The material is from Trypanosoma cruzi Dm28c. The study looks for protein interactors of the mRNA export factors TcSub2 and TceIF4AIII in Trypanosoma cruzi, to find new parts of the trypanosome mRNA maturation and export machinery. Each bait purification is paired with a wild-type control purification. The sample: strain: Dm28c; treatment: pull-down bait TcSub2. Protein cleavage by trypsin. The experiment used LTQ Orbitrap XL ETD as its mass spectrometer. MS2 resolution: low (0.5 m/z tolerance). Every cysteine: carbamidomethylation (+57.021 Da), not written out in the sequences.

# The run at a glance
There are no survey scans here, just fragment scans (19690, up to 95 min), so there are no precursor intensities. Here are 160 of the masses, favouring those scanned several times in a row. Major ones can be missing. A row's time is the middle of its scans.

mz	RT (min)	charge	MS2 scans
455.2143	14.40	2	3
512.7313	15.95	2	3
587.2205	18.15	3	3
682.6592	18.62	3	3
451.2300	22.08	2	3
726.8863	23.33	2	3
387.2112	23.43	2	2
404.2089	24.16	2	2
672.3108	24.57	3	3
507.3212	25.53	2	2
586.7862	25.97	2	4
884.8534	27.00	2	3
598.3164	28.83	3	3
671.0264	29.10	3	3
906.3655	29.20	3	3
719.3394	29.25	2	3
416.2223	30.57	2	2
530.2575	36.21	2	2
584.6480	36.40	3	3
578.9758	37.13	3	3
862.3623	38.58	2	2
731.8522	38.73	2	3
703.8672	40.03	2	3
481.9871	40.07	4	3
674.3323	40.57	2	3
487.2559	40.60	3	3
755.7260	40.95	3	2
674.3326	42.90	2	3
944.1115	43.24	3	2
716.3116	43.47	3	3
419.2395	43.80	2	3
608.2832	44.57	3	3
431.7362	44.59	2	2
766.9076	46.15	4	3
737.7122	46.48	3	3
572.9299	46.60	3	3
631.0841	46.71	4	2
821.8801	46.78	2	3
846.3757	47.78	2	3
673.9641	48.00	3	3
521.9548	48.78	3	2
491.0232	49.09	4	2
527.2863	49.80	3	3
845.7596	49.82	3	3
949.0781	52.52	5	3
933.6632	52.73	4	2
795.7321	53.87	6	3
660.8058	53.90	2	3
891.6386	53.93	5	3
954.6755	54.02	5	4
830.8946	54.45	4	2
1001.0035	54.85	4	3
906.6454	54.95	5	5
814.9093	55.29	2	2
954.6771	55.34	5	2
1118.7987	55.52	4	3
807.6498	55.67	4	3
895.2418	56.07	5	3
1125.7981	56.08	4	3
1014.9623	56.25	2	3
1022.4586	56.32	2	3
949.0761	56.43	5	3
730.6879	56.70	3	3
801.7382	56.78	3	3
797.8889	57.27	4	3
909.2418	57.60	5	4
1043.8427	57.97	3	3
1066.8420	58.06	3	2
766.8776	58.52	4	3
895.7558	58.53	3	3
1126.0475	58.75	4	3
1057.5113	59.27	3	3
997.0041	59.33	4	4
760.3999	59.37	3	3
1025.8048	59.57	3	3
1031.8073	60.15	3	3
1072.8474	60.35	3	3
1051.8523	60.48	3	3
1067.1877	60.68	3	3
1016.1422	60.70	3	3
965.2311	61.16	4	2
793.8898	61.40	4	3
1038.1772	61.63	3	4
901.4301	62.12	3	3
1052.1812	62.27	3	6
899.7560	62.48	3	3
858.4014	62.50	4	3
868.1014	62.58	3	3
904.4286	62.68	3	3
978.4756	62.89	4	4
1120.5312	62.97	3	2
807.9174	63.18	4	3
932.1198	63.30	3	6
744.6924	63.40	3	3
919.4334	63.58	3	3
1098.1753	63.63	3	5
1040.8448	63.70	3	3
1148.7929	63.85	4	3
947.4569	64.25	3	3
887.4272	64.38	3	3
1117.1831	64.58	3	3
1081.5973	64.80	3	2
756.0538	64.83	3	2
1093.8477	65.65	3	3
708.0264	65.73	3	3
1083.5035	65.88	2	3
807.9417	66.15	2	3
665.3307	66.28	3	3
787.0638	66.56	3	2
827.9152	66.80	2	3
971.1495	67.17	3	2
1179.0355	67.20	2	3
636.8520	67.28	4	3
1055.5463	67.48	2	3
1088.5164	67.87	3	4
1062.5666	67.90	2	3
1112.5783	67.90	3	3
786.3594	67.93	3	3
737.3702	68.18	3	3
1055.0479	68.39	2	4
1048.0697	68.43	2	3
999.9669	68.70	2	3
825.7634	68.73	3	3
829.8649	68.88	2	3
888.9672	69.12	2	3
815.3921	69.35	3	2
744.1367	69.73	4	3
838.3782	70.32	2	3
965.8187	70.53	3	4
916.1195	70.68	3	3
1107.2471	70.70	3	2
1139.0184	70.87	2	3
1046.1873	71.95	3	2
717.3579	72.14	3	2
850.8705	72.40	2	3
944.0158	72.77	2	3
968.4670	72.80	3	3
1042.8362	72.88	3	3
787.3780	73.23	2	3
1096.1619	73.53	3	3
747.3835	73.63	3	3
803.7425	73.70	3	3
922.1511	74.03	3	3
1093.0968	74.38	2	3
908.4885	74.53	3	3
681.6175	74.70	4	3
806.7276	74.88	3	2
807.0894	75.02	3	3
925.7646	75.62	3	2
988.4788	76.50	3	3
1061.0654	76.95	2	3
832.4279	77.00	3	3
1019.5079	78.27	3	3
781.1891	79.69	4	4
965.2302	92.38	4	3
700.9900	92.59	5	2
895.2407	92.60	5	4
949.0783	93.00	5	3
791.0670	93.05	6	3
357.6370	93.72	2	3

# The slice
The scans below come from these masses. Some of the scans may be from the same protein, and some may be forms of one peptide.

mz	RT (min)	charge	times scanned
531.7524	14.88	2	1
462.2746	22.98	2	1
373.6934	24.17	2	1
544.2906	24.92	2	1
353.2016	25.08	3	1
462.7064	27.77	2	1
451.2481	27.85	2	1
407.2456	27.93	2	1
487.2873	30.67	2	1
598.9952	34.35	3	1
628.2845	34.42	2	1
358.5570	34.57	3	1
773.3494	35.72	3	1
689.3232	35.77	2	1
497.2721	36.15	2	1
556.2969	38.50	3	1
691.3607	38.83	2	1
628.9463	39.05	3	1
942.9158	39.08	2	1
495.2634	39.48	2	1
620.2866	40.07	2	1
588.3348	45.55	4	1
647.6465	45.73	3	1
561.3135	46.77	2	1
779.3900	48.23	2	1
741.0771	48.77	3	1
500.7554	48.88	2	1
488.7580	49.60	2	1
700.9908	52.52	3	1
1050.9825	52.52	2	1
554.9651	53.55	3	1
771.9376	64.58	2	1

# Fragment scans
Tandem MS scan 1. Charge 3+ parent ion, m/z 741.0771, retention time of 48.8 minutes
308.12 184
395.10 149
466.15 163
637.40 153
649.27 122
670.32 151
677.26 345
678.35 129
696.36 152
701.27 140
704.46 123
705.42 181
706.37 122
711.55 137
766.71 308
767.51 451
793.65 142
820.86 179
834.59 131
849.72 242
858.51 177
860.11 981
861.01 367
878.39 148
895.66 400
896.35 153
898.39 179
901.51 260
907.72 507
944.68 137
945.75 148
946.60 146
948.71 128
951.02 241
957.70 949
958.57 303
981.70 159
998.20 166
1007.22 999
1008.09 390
Call: AHVSEIQINGGTIAEKIELAK (very high)
Protein: Ribosomal protein L13 (TCDM_02783, V5B599)
Ion assignments:
b3: 308.12
b4: 395.10
b6: 637.40
b14(2+): 696.36
y6: 701.27
y16(2+): 849.72
b8: 878.39
y8: 901.51
y18(2+): 957.70
y19-H2O(2+): 998.20
y19(2+): 1007.22

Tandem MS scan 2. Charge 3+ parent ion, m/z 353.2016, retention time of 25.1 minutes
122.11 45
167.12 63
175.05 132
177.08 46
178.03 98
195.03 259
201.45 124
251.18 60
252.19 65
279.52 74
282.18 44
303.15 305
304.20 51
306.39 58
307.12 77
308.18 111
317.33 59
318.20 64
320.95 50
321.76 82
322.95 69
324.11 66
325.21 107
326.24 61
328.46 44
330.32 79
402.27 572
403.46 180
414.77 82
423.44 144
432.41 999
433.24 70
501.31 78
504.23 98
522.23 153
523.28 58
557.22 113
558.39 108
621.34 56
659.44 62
Call: GHGFTGVVKR (very high)
Protein: Ribosomal protein L13 (TCDM_02783, V5B599)
Ion assignments:
a2: 167.12
y1: 175.05
b2-H2O: 177.08
b2-NH3: 178.03
b2: 195.03
b3: 252.19
y2: 303.15
y6(2+): 330.32
y3: 402.27
y3 M+1: 403.46
y8-H2O(2+): 423.44
y8(2+): 432.41
y4: 501.31
b6: 557.22
y6: 659.44

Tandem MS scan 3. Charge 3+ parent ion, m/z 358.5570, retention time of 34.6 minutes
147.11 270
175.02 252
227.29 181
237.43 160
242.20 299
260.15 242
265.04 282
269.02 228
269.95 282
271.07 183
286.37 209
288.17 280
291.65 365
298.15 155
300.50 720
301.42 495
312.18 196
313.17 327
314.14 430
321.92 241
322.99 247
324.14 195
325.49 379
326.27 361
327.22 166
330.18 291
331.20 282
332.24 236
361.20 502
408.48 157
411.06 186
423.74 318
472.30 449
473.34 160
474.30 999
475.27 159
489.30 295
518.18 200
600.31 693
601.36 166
Call: KLTEQITLK (very high)
Protein: Ribosomal protein L13 (TCDM_02783, V5B599)
Ion assignments:
y1: 147.11
b2: 242.20
y2: 260.15
b5-H2O(2+): 291.65
b5(2+): 300.50
y3: 361.20
b4: 472.30
y4: 474.30
y4 M+1: 475.27
b5: 600.31
b5 M+1: 601.36

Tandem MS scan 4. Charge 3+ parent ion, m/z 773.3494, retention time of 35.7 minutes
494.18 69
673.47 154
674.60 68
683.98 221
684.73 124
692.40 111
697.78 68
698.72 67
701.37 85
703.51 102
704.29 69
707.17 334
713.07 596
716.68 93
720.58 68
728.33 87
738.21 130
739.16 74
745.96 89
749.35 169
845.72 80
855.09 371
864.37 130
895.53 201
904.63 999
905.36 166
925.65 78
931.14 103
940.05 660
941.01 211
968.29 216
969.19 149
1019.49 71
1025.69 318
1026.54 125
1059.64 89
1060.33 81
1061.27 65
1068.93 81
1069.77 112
Call: YNRAEDDKESHSLYVAGNSY (very high)
Protein: Fructose-bisphosphate aldolase (C4B63_13g270, A0A2V2VNN9)
Ion assignments:
y5-NH3: 494.18
b11(2+): 673.47
b19(3+): 713.07
b12(2+): 716.68
y13(2+): 728.33
b6: 749.35
b14(2+): 855.09
b7: 864.37
b15-H2O(2+): 895.53
b15(2+): 904.63
b16-H2O(2+): 931.14
b16(2+): 940.05
b18(2+): 1025.69
b19(2+) or y19-H2O(2+): 1068.93

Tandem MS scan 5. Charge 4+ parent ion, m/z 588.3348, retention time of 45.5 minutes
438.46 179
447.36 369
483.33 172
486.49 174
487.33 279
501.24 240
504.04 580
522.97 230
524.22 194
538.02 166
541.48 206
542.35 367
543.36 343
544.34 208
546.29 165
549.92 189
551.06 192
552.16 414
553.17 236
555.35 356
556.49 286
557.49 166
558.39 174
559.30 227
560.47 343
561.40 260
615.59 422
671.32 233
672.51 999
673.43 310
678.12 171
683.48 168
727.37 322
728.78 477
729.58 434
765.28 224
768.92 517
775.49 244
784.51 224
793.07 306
Call: KAHVSEIQINGGTIAEKIELAK at M+1 (high)
Protein: Ribosomal protein L13 (TCDM_02783, V5B599)
Ion assignments:
b8(2+): 447.36
b9(2+): 504.04
y12(2+): 615.59
y13(2+): 672.51
y6-H2O: 683.48
y14(2+): 728.78
b7: 765.28
y15(2+): 793.07

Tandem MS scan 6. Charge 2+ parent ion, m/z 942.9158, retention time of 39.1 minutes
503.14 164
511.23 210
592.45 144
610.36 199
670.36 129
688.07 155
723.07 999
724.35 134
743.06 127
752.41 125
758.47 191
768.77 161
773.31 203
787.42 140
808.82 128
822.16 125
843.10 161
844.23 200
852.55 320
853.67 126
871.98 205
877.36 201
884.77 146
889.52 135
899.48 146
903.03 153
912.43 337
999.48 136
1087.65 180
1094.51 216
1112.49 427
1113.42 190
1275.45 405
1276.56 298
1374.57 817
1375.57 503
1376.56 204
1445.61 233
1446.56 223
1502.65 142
Call: AEDDKESHSLYVAGNSY (very high)
Protein: Fructose-bisphosphate aldolase (C4B63_13g270, A0A2V2VNN9)
Ion assignments:
y5: 511.23
y6: 610.36
b6-H2O: 670.36
b12(2+) or b6: 688.07
y7: 773.31
b15(2+): 808.82
y15(2+): 843.10
b16(2+): 852.55
b8: 912.43
b9: 999.48
b10-H2O: 1094.51
b10: 1112.49
b10 M+1: 1113.42
b11: 1275.45
b11 M+1: 1276.56
b12: 1374.57
b12 M+1: 1375.57
b13: 1445.61
b13 M+1: 1446.56
b14: 1502.65

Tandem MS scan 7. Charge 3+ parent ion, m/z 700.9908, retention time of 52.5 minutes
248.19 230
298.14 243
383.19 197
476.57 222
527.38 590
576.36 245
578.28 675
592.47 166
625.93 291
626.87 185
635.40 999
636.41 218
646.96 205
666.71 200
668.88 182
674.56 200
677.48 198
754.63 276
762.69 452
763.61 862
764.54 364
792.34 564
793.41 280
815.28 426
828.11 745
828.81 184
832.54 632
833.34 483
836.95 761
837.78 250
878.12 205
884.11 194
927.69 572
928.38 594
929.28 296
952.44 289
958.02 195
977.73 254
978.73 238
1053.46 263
Call: IDSIFQQSETCDVCAVTK (very high)
Protein: Ribosomal protein L13 (TCDM_02783, V5B599)
Ion assignments:
y2: 248.19
b3-H2O: 298.14
y9(2+): 527.38
b5: 576.36
y5: 578.28
y11(2+): 635.40
y6: 677.48
b13(2+): 762.69
y13(2+): 763.61
y7: 792.34
y7 M+1: 793.41
b7: 832.54
y14(2+): 836.95
b15(2+): 878.12
b16(2+): 927.69
y8: 952.44
y9: 1053.46

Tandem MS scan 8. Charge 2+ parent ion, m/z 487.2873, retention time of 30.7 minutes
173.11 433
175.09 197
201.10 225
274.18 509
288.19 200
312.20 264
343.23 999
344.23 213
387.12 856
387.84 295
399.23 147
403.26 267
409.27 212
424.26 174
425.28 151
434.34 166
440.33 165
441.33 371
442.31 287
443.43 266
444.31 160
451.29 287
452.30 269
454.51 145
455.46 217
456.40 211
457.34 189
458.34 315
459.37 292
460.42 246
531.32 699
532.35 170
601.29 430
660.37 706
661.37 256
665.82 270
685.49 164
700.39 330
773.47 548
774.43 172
Call: SLLEKEVR (very high)
Protein: Ribosomal protein L13 (TCDM_02783, V5B599)
Ion assignments:
a2: 173.11
y1: 175.09
b2: 201.10
y2: 274.18
y6(2+): 387.12
y3: 403.26
y4: 531.32
y4 M+1: 532.35
y5: 660.37
y5 M+1: 661.37
b6: 700.39
y6: 773.47
y6 M+1: 774.43

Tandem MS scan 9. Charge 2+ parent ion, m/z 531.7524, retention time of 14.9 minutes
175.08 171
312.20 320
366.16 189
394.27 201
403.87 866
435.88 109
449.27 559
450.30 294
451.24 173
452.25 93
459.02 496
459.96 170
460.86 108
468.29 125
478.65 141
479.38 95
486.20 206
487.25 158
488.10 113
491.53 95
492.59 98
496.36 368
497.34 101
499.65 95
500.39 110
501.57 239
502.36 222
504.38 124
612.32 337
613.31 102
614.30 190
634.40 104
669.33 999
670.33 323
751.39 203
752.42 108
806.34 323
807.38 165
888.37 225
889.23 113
Call: AGQHGYHHR (very high)
Protein: Ribosomal protein L13 (TCDM_02783, V5B599)
Ion assignments:
y1: 175.08
y2: 312.20
a4: 366.16
b4: 394.27
y6(2+): 403.87
y3: 449.27
y8(2+): 496.36
y4: 612.32
y4 M+1: 613.31
b6: 614.30
y5: 669.33
y5 M+1: 670.33
b7: 751.39
b7 M+1: 752.42
y6: 806.34
y6 M+1: 807.38
b8: 888.37
b8 M+1: 889.23

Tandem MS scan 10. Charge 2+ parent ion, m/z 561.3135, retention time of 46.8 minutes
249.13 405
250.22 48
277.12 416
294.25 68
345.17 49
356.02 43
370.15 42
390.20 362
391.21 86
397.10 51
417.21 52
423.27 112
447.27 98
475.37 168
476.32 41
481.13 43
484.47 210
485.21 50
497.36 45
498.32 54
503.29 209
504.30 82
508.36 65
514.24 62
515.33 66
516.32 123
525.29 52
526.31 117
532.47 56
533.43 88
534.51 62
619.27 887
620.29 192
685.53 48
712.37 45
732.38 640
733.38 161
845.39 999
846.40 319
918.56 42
Call: YIIIGDSGVGK (very high)
Protein: Ras-related protein rab-2a (TCDM_14336, V5BBM5)
Ion assignments:
a2: 249.13
b2: 277.12
b3: 390.20
b3 M+1: 391.21
y9(2+): 423.27
y5: 447.27
a4: 475.37
b4-H2O: 485.21
b4: 503.29
b4 M+1: 504.30
y7: 619.27
y7 M+1: 620.29
y8: 732.38
y8 M+1: 733.38
y9: 845.39
y9 M+1: 846.40
b9: 918.56

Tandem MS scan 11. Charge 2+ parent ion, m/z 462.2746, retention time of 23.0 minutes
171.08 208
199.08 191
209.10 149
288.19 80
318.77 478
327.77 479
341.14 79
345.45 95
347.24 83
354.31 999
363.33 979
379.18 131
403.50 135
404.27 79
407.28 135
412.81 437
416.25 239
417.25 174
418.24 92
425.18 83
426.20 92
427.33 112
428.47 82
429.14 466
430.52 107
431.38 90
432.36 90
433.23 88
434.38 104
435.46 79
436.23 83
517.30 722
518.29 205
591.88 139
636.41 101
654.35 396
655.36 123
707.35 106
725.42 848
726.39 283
Call: VVAHTQLR (very high)
Protein: Ribosomal protein L13 (TCDM_02783, V5B599)
Ion assignments:
a2: 171.08
b2: 199.08
y2: 288.19
b6(2+) or y5-H2O(2+): 318.77
y5(2+): 327.77
y6(2+): 363.33
b4: 407.28
y7(2+): 412.81
y3: 416.25
y4: 517.30
y4 M+1: 518.29
b6: 636.41
y5: 654.35
y5 M+1: 655.36
y6-H2O: 707.35
y6: 725.42
y6 M+1: 726.39

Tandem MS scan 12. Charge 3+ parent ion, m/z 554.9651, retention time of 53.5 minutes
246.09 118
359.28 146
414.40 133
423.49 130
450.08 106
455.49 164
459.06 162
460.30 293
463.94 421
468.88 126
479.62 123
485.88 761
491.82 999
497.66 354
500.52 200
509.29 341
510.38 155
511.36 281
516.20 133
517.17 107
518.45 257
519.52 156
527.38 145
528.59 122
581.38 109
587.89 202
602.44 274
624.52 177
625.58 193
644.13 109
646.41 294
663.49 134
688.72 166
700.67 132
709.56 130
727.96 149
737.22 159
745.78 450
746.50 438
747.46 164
Call: ATPGQVAQYTVSTLAR (very high)
Protein: Fructose-bisphosphate aldolase (C4B63_13g270, A0A2V2VNN9)
Ion assignments:
y2: 246.09
y3: 359.28
y4: 460.30
b10(2+): 509.29
b12(2+): 602.44
y6: 646.41
b14(2+): 709.56
y14(2+): 745.78
y7: 747.46

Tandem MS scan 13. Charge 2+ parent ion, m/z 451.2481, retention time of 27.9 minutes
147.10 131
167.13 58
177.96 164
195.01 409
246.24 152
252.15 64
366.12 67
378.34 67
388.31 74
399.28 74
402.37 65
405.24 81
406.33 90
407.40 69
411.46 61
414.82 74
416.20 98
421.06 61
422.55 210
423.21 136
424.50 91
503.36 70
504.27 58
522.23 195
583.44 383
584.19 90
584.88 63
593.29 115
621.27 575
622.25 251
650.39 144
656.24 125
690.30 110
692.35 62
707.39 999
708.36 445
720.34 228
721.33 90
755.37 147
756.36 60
Relative to scan 2, this peptide measures about 156.10 Da lighter. Recurring here: that scan's b2. Shifted by that mass: that scan's y2 to 147.10 (y1 here), y3 to 246.24 (y2 here), y6 to 503.36 (y5 here).
Call: GHGFTGVVK (very high)
Protein: Ribosomal protein L13 (TCDM_02783, V5B599)
Ion assignments:
y1: 147.10
a2: 167.13
b2: 195.01
y2: 246.24
b4: 399.28
y4: 402.37
y8(2+): 423.21
y5: 503.36
y6: 650.39
b7: 656.24
y7-NH3: 690.30
y7: 707.39
y7 M+1: 708.36
b8: 755.37
b8 M+1: 756.36

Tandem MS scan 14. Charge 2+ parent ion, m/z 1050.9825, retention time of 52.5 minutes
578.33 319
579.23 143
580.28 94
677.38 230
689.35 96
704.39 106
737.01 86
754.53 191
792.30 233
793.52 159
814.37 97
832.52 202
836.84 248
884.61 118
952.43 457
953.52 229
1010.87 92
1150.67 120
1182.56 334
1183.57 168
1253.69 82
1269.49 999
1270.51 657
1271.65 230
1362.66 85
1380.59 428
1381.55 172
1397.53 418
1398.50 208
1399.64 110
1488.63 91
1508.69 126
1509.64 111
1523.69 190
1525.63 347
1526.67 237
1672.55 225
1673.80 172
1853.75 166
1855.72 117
Same neutral mass as scan 7, in a different charge state and at about the same time. Recurring here: scan 7's b7, y5, y6, y7, y8 and y14(2+).
Call: IDSIFQQSETCDVCAVTK (very high)
Protein: Ribosomal protein L13 (TCDM_02783, V5B599)
Ion assignments:
y5: 578.33
y5 M+1: 579.23
y6: 677.38
b6: 704.39
y13-H2O(2+): 754.53
y7: 792.30
b7-H2O: 814.37
b7: 832.52
y14(2+): 836.84
y15-H2O(2+): 884.61
y8: 952.43
y8 M+1: 953.52
y10: 1182.56
y10 M+1: 1183.57
y11: 1269.49
y11 M+1: 1270.51
y12-NH3: 1380.59
y12-NH3 M+1: 1381.55
y12: 1397.53
y12 M+1: 1398.50
y13-NH3: 1508.69
y13-NH3 M+1: 1509.64
b13: 1523.69
y13: 1525.63
y13 M+1: 1526.67
b16: 1853.75
y16-NH3: 1855.72

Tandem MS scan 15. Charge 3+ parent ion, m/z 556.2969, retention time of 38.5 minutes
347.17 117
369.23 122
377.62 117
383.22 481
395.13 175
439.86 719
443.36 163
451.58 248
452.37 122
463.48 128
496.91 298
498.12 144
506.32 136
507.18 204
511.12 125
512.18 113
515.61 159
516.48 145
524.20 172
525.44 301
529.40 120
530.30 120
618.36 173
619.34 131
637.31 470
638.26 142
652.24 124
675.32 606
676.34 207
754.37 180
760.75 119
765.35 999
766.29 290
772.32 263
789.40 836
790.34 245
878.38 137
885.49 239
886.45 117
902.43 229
Against scan 1, this peptide measures about 554.34 Da lighter. The peaks in common include that scan's b6 and b8. Moved by the same mass: that scan's y8 to 347.17 (y3 here).
Call: AHVSEIQINGGTIAEK (very high)
Protein: Ribosomal protein L13 (TCDM_02783, V5B599)
Ion assignments:
y3: 347.17
b7(2+): 383.22
b4 or y8(2+): 395.13
b8(2+): 439.86
b9(2+): 496.91
b5: 524.20
b10(2+): 525.44
y6: 618.36
b6: 637.31
b6 M+1: 638.26
y7: 675.32
y7 M+1: 676.34
b15(2+): 760.75
b7: 765.35
b7 M+1: 766.29
y8-NH3: 772.32
y8: 789.40
y8 M+1: 790.34
b8: 878.38
y9: 902.43

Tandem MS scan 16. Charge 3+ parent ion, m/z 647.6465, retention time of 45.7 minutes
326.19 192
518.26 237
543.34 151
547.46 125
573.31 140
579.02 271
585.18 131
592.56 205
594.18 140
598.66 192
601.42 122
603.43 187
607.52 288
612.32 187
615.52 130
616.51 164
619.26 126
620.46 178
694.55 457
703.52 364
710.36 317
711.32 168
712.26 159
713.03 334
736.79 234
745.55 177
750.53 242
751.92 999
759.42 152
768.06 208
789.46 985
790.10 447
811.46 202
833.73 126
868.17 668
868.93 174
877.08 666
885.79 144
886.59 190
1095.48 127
Call: AVSMEPNQATTTYDLTAK (high)
Protein: Ribosomal protein L13 (TCDM_02783, V5B599)
Ion assignments:
b5: 518.26
y5: 547.46
b12(2+): 616.51
y13-H2O(2+): 703.52
y6: 710.36
y14-H2O(2+): 768.06
y7: 811.46
y16-H2O(2+): 877.08
y16(2+): 885.79

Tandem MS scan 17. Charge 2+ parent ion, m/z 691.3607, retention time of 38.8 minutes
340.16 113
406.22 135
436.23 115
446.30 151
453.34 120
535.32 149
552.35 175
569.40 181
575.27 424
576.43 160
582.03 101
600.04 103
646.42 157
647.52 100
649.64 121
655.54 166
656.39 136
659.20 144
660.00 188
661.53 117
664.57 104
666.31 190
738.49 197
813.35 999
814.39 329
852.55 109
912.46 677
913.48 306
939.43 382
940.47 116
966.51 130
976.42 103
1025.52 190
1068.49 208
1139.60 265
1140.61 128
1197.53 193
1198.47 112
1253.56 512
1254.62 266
Call: KNNLVFMETSAK (very high)
Protein: Ras-related protein rab-2a (TCDM_14336, V5BBM5)
Ion assignments:
b3-NH3: 340.16
y4: 406.22
b4-NH3: 453.34
y5: 535.32
b5-NH3: 552.35
b5: 569.40
y6: 666.31
y7: 813.35
y7 M+1: 814.39
y8: 912.46
y8 M+1: 913.48
b8: 976.42
y9: 1025.52
y10: 1139.60
y10 M+1: 1140.61
y11: 1253.56
y11 M+1: 1254.62

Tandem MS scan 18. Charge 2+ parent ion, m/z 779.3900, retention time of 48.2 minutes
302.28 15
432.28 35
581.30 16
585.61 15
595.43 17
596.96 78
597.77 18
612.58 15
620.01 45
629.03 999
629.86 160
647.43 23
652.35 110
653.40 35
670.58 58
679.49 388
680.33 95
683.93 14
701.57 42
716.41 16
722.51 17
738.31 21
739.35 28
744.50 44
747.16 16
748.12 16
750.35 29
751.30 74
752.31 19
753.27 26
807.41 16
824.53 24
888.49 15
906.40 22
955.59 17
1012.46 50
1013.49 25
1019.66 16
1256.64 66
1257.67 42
Call: SITPM(+15.99)GGFVGYGTVR (very high)
Protein: Ribosomal protein L13 (TCDM_02783, V5B599)
Ion assignments:
y4: 432.28
y12(2+): 629.03
y6: 652.35
y6 M+1: 653.40
y13(2+): 679.49
y7: 751.30
y7 M+1: 752.31
b9: 906.40
y10: 1012.46
y10 M+1: 1013.49
y12: 1256.64
y12 M+1: 1257.67

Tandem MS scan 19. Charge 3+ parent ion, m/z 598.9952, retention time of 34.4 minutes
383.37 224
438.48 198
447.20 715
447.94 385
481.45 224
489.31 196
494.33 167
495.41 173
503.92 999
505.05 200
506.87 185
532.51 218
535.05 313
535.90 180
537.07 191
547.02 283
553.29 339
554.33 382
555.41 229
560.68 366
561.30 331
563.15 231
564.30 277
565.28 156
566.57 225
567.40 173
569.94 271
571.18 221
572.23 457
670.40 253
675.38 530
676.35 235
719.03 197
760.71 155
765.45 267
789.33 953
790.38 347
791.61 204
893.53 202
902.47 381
Against scan 15, this peptide measures about 128.09 Da heavier. Shared peaks include that scan's y7, y8 and y9. Shifted by that mass, divided by the ion's charge: scan 15's b6 to 765.45 (b7 here), b7 to 893.53 (b8 here), b7(2+) to 447.20 (b8(2+) here), b8(2+) to 503.92 (b9(2+) here), b9(2+) to 560.68 (b10(2+) here).
Call: KAHVSEIQINGGTIAEK (high)
Protein: Ribosomal protein L13 (TCDM_02783, V5B599)
Ion assignments:
b7(2+): 383.37
b8(2+): 447.20
b9(2+): 503.92
b10(2+): 560.68
y5: 561.30
y11(2+): 572.23
y7: 675.38
y7 M+1: 676.35
b15(2+): 760.71
b7: 765.45
y8: 789.33
y8 M+1: 790.38
b8: 893.53
y9: 902.47

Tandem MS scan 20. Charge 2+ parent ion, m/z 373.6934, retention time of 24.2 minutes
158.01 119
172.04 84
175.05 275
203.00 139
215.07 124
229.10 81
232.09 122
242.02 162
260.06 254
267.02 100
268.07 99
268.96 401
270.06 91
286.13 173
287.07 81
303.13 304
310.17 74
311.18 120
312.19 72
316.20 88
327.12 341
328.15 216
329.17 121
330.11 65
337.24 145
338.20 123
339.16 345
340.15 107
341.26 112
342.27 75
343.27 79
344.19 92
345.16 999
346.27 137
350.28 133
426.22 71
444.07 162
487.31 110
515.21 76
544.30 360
Call: DSGIAAGR (high)
Protein: Fructose-bisphosphate aldolase (C4B63_13g270, A0A2V2VNN9)
Ion assignments:
y1-NH3: 158.01
y1 or a2: 175.05
b2: 203.00
y2-NH3: 215.07
y2 or a3: 232.09
b3-H2O: 242.02
b3: 260.06
y3-NH3: 286.13
y3: 303.13
y7(2+): 316.20
b5-H2O: 426.22
b5: 444.07
y5: 487.31
b6: 515.21
y6: 544.30

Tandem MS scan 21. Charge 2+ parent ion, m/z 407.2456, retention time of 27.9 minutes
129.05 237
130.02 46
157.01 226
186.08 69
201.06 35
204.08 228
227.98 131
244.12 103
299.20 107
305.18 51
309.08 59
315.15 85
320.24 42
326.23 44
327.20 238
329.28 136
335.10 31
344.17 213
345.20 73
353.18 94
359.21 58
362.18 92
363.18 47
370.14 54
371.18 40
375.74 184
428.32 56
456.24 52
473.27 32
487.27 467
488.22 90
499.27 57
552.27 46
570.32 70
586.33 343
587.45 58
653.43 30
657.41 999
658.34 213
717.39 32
Call: GVAVTAAPK (very high)
Protein: Ribosomal protein L13 (TCDM_02783, V5B599)
Ion assignments:
a2 or y1-H2O: 129.05
b2: 157.01
b3: 227.98
y2: 244.12
a4: 299.20
b4-H2O: 309.08
y3: 315.15
b4: 327.20
y7(2+): 329.28
b5: 428.32
y5: 487.27
y5 M+1: 488.22
b6: 499.27
b7-H2O: 552.27
b7: 570.32
y6: 586.33
y6 M+1: 587.45
y7: 657.41
y7 M+1: 658.34

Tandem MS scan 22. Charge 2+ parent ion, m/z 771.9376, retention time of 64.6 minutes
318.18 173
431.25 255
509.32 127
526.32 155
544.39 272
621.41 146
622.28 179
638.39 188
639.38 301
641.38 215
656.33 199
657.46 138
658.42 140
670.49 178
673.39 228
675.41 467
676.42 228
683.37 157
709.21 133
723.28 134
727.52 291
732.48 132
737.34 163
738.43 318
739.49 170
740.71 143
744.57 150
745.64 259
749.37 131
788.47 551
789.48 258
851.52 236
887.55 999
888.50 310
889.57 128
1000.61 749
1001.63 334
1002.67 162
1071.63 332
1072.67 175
Call: ANANTAIVIMLIGNK (very high)
Protein: Ras-related protein rab-2a (TCDM_14336, V5BBM5)
Ion assignments:
y3: 318.18
y4: 431.25
y5-H2O or b6-NH3: 526.32
y5: 544.39
b7-H2O: 638.39
b7: 656.33
y6-NH3: 658.42
y6: 675.41
y6 M+1: 676.42
b8-H2O: 737.34
y7: 788.47
y7 M+1: 789.48
b9-NH3: 851.52
y8: 887.55
y8 M+1: 888.50
y9: 1000.61
y9 M+1: 1001.63
y10: 1071.63
y10 M+1: 1072.67

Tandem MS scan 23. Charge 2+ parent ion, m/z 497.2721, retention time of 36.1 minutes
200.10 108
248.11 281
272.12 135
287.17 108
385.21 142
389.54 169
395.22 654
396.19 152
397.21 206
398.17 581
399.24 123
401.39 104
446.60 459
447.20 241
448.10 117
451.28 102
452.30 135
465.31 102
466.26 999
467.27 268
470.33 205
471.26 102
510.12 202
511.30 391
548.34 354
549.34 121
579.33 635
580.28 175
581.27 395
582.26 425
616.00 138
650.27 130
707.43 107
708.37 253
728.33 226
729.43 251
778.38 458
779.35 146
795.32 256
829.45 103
Call: QSAQLAFTK (very high)
Protein: Ribosomal protein L13 (TCDM_02783, V5B599)
Ion assignments:
y2: 248.11
b3: 287.17
y3: 395.22
y3 M+1: 396.19
b4-H2O: 397.21
b4-NH3: 398.17
b4-NH3 M+1: 399.24
y4: 466.26
y4 M+1: 467.27
y5: 579.33
y5 M+1: 580.28
b6-H2O: 581.27
b6-NH3: 582.26
y6: 707.43
b7-H2O: 728.33
b7-NH3: 729.43
y7: 778.38
y7 M+1: 779.35
b8-H2O: 829.45

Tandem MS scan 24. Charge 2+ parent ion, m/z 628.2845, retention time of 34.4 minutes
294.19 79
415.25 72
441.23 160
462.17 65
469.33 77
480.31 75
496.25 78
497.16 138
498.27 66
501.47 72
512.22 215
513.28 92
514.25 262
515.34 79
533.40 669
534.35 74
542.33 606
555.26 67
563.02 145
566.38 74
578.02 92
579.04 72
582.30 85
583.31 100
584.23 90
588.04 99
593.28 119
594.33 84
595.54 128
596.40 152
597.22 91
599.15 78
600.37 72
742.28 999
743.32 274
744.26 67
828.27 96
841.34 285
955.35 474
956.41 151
Call: TAQNVDDAFM(+15.99)K (very high)
Protein: Ras-related protein rab-2a (TCDM_14336, V5BBM5)
Ion assignments:
y2: 294.19
b4: 415.25
y3: 441.23
y8-H2O(2+): 469.33
b5-H2O: 496.25
b5-NH3: 497.16
y4: 512.22
y4 M+1: 513.28
b5: 514.25
b5 M+1: 515.34
y9-H2O(2+): 533.40
y9(2+): 542.33
y10(2+): 578.02
y6: 742.28
y6 M+1: 743.32
b7: 744.26
y7: 841.34
y8: 955.35
y8 M+1: 956.41

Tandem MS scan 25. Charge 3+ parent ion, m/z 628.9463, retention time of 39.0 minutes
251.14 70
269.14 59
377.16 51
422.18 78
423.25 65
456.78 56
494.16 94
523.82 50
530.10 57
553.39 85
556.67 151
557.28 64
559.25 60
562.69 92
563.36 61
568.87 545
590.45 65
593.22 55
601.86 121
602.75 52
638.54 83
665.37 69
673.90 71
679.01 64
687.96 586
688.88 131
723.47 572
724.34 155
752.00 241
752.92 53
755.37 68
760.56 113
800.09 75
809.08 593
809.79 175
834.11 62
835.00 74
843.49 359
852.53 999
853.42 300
Against scan 4, the neutral mass is about 433.21 Da lighter. Shifted by that mass, divided by the ion's charge: that scan's b11(2+) to 456.78 (b8(2+) here), b14(2+) to 638.54 (b11(2+) here), b15(2+) to 687.96 (b12(2+) here), b16(2+) to 723.47 (b13(2+) here), b18(2+) to 809.08 (b15(2+) here).
Call: AEDDKESHSLYVAGNSY (very high)
Protein: Fructose-bisphosphate aldolase (C4B63_13g270, A0A2V2VNN9)
Ion assignments:
y2-H2O: 251.14
y2: 269.14
y4-H2O: 422.18
b8(2+): 456.78
y5-NH3: 494.16
b10(2+): 556.67
b5: 559.25
y15(3+) or b16-H2O(3+): 562.69
b16(3+): 568.87
y6-NH3: 593.22
b11(2+): 638.54
b12(2+): 687.96
b13(2+): 723.47
b14(2+): 752.00
y7-H2O: 755.37
b15(2+): 809.08
b16(2+): 852.53

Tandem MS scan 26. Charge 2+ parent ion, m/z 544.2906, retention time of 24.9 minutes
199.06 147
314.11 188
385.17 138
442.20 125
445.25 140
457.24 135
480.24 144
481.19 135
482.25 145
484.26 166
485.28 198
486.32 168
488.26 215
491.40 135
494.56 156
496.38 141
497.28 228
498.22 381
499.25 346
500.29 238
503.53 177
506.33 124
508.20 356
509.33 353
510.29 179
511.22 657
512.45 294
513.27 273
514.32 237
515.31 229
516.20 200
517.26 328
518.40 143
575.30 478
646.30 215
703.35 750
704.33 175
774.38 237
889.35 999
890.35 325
Call: VVDAGASQNVK (very high)
Protein: Nuclear receptor binding factor (TCDM_14312, V5DBG0)
Ion assignments:
b2: 199.06
b3: 314.11
b4: 385.17
b5: 442.20
y9(2+): 445.25
a6: 485.28
y4: 488.26
y5: 575.30
y6: 646.30
y7: 703.35
y7 M+1: 704.33
y8: 774.38
y9: 889.35
y9 M+1: 890.35

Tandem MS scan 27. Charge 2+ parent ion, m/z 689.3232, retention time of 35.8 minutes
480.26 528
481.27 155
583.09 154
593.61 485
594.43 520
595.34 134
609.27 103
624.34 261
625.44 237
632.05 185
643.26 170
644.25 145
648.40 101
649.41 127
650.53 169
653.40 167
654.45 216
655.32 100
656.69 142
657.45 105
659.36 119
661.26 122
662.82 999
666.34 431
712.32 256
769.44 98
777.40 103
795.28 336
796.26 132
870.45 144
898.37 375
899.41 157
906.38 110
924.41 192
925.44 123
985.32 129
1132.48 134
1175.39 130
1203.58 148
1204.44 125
Call: (-17.03)-QVSREEGESFAR (very high)
Protein: Ras-related protein rab-2a (TCDM_14336, V5BBM5)
Ion assignments:
y4: 480.26
y4 M+1: 481.27
y5: 609.27
y6: 666.34
b6: 712.32
b7: 769.44
y7: 795.28
y7 M+1: 796.26
b8: 898.37
b8 M+1: 899.41
y8-H2O: 906.38
y8: 924.41
y8 M+1: 925.44
b9: 985.32
b10: 1132.48
b11: 1203.58
b11 M+1: 1204.44

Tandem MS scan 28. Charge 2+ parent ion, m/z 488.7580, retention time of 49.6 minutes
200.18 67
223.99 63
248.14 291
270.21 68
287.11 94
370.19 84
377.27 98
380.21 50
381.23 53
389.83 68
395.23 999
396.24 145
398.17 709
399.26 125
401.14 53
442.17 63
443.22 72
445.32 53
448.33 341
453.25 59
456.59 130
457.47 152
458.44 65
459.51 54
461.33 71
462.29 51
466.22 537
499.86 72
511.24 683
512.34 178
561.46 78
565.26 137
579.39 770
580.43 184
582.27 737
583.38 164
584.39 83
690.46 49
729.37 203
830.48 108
Against scan 23, this peptide measures about 17.03 Da lighter. The peaks in common include scan 23's y2, y3, y4 and y5. Moved by the same mass: that scan's b3 to 270.21.
Call: (-17.03)-QSAQLAFTK (very high)
Protein: Ribosomal protein L13 (TCDM_02783, V5B599)
Ion assignments:
y2: 248.14
b3: 270.21
a4: 370.19
y3-H2O: 377.27
b4-H2O: 380.21
y7(2+): 389.83
y3: 395.23
y3 M+1: 396.24
b4: 398.17
b4 M+1: 399.26
y4: 466.22
b5: 511.24
b5 M+1: 512.34
y5-H2O: 561.46
b6-NH3: 565.26
y5: 579.39
y5 M+1: 580.43
b6: 582.27
b6 M+1: 583.38
y6-NH3: 690.46
b7: 729.37
b8: 830.48

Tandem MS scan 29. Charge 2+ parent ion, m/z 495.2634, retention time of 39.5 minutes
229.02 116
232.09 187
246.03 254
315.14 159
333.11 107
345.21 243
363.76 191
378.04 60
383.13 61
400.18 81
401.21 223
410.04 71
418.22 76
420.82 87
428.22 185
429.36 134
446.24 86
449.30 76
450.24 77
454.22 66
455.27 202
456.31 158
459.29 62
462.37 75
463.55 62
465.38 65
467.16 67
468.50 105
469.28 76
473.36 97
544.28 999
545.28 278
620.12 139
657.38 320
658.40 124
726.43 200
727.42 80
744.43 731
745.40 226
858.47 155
Call: MNSLAQLGR (very high)
Protein: Fructose-bisphosphate aldolase (C4B63_13g270, A0A2V2VNN9)
Ion assignments:
b2-NH3: 229.02
y2: 232.09
b2: 246.03
b3-H2O: 315.14
b3: 333.11
y3: 345.21
a4: 418.22
b4-H2O: 428.22
b4: 446.24
y4-H2O: 455.27
y4: 473.36
y5: 544.28
y5 M+1: 545.28
y6: 657.38
y6 M+1: 658.40
y7-H2O: 726.43
y7: 744.43
y7 M+1: 745.40
y8: 858.47

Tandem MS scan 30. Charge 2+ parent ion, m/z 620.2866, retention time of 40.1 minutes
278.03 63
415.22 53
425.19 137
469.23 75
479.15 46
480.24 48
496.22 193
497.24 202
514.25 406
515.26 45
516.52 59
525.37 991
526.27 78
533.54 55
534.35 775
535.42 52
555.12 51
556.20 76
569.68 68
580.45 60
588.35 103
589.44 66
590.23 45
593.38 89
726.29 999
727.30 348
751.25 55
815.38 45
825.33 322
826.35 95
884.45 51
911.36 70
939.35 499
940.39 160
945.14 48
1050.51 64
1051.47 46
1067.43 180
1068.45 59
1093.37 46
Compared with scan 24, this peptide measures about 16.00 Da lighter. Shared peaks include scan 24's b4 and b5. Shifted by that mass: scan 24's y2 to 278.03, y3 to 425.19, y4 to 496.22, y6 to 726.29, y7 to 825.33.
Call: TAQNVDDAFMK (very high)
Protein: Ras-related protein rab-2a (TCDM_14336, V5BBM5)
Ion assignments:
y2: 278.03
b4: 415.22
y3: 425.19
y4-NH3: 479.15
y4: 496.22
b5-NH3: 497.24
b5: 514.25
b5 M+1: 515.26
y9-H2O(2+): 525.37
y9(2+): 534.35
y10(2+): 569.68
y5-H2O: 593.38
y6: 726.29
y6 M+1: 727.30
b8: 815.38
y7: 825.33
y7 M+1: 826.35
y8: 939.35
y8 M+1: 940.39
y9-NH3: 1050.51
y9-NH3 M+1: 1051.47
y9: 1067.43
y9 M+1: 1068.45
b10: 1093.37

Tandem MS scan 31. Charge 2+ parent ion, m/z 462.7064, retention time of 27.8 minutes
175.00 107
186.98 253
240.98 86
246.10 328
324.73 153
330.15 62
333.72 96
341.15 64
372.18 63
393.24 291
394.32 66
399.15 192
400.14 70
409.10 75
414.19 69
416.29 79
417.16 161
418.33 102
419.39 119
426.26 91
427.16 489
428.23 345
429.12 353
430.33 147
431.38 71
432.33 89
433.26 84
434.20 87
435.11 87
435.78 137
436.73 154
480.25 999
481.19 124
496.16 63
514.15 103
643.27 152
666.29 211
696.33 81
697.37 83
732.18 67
Call: EEGESFAR (very high)
Protein: Ras-related protein rab-2a (TCDM_14336, V5BBM5)
Ion assignments:
y1: 175.00
y2: 246.10
y6(2+): 333.72
y3: 393.24
y3 M+1: 394.32
a4: 417.16
b4-H2O: 427.16
y4: 480.25
y4 M+1: 481.19
b5-H2O: 514.15
y6: 666.29
b7-H2O: 732.18

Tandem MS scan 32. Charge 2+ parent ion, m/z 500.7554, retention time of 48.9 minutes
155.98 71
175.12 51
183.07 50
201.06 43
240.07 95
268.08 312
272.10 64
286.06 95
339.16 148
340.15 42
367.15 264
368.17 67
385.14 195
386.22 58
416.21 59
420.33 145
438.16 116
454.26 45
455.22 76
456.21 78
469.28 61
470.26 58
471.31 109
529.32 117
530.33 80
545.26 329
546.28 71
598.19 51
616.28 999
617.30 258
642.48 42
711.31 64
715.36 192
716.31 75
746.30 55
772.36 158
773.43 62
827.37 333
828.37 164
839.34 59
Call: (+42.01)-WGVACLPR (high)
Protein: Ribosomal protein L13 (TCDM_02783, V5B599)
Ion assignments:
y1: 175.12
a1: 201.06
b2-H2O: 268.08
y2: 272.10
b2: 286.06
b3-H2O: 367.15
b3 or y3: 385.14
b4-H2O: 438.16
b4: 456.21
y4: 545.26
y4 M+1: 546.28
b5-H2O: 598.19
y5: 616.28
y5 M+1: 617.30
b6-H2O: 711.31
y6: 715.36
y6 M+1: 716.31
y7: 772.36
y7 M+1: 773.43

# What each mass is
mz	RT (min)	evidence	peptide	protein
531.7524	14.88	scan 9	AGQHGYHHR	Ribosomal protein L13 (V5B599)
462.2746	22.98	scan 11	VVAHTQLR	Ribosomal protein L13 (V5B599)
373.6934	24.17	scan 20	DSGIAAGR	Fructose-bisphosphate aldolase (A0A2V2VNN9)
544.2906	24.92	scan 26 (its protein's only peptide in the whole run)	VVDAGASQNVK	Nuclear receptor binding factor (V5DBG0) (rests on one peptide)
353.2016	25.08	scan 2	GHGFTGVVKR	Ribosomal protein L13 (V5B599)
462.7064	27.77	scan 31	EEGESFAR	Ras-related protein rab-2a (V5BBM5)
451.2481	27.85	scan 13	GHGFTGVVK	Ribosomal protein L13 (V5B599)
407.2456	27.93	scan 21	GVAVTAAPK	Ribosomal protein L13 (V5B599)
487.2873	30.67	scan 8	SLLEKEVR	Ribosomal protein L13 (V5B599)
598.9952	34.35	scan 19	KAHVSEIQINGGTIAEK	Ribosomal protein L13 (V5B599)
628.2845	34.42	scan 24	TAQNVDDAFM(+15.99)K	Ras-related protein rab-2a (V5BBM5)
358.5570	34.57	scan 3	KLTEQITLK	Ribosomal protein L13 (V5B599)
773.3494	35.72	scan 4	YNRAEDDKESHSLYVAGNSY	Fructose-bisphosphate aldolase (A0A2V2VNN9)
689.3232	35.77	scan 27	(-17.03)-QVSREEGESFAR	Ras-related protein rab-2a (V5BBM5)
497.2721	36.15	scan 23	QSAQLAFTK	Ribosomal protein L13 (V5B599)
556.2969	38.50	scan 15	AHVSEIQINGGTIAEK	Ribosomal protein L13 (V5B599)
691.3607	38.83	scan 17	KNNLVFMETSAK	Ras-related protein rab-2a (V5BBM5)
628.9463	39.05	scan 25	AEDDKESHSLYVAGNSY	Fructose-bisphosphate aldolase (A0A2V2VNN9)
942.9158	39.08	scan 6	AEDDKESHSLYVAGNSY	Fructose-bisphosphate aldolase (A0A2V2VNN9)
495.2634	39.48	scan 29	MNSLAQLGR	Fructose-bisphosphate aldolase (A0A2V2VNN9)
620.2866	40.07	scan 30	TAQNVDDAFMK	Ras-related protein rab-2a (V5BBM5)
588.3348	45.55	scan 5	KAHVSEIQINGGTIAEKIELAK at M+1	Ribosomal protein L13 (V5B599)
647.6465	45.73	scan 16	AVSMEPNQATTTYDLTAK	Ribosomal protein L13 (V5B599)
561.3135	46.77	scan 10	YIIIGDSGVGK	Ras-related protein rab-2a (V5BBM5)
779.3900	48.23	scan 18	SITPM(+15.99)GGFVGYGTVR	Ribosomal protein L13 (V5B599)
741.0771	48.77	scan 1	AHVSEIQINGGTIAEKIELAK	Ribosomal protein L13 (V5B599)
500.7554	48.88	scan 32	(+42.01)-WGVACLPR	Ribosomal protein L13 (V5B599)
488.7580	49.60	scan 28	(-17.03)-QSAQLAFTK	Ribosomal protein L13 (V5B599)
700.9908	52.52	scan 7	IDSIFQQSETCDVCAVTK	Ribosomal protein L13 (V5B599)
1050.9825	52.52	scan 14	IDSIFQQSETCDVCAVTK	Ribosomal protein L13 (V5B599)
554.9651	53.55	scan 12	ATPGQVAQYTVSTLAR	Fructose-bisphosphate aldolase (A0A2V2VNN9)
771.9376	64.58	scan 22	ANANTAIVIMLIGNK	Ras-related protein rab-2a (V5BBM5)

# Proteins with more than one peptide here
- Scans 1, 2, 3, 5, 7, 8, 9, 11, 13, 14, 15, 16, 18, 19, 21, 23, 28 and 32: 16 peptides of Ribosomal protein L13 (TCDM_02783, V5B599). These scans cover residues 161-169, 199-206, 217-282, 309-317, 330-362, 393-401 and 453-461 of its 465 residues.
- Scans 4, 6, 12, 20, 25 and 29: 5 peptides of Fructose-bisphosphate aldolase (C4B63_13g270, A0A2V2VNN9). These scans cover residues 254-269, 328-335 and 344-372 of its 372 residues.
- Scans 10, 17, 22, 24, 27, 30 and 31: 6 peptides of Ras-related protein rab-2a (TCDM_14336, V5BBM5). These scans cover residues 10-20, 107-121 and 129-163 of its 207 residues.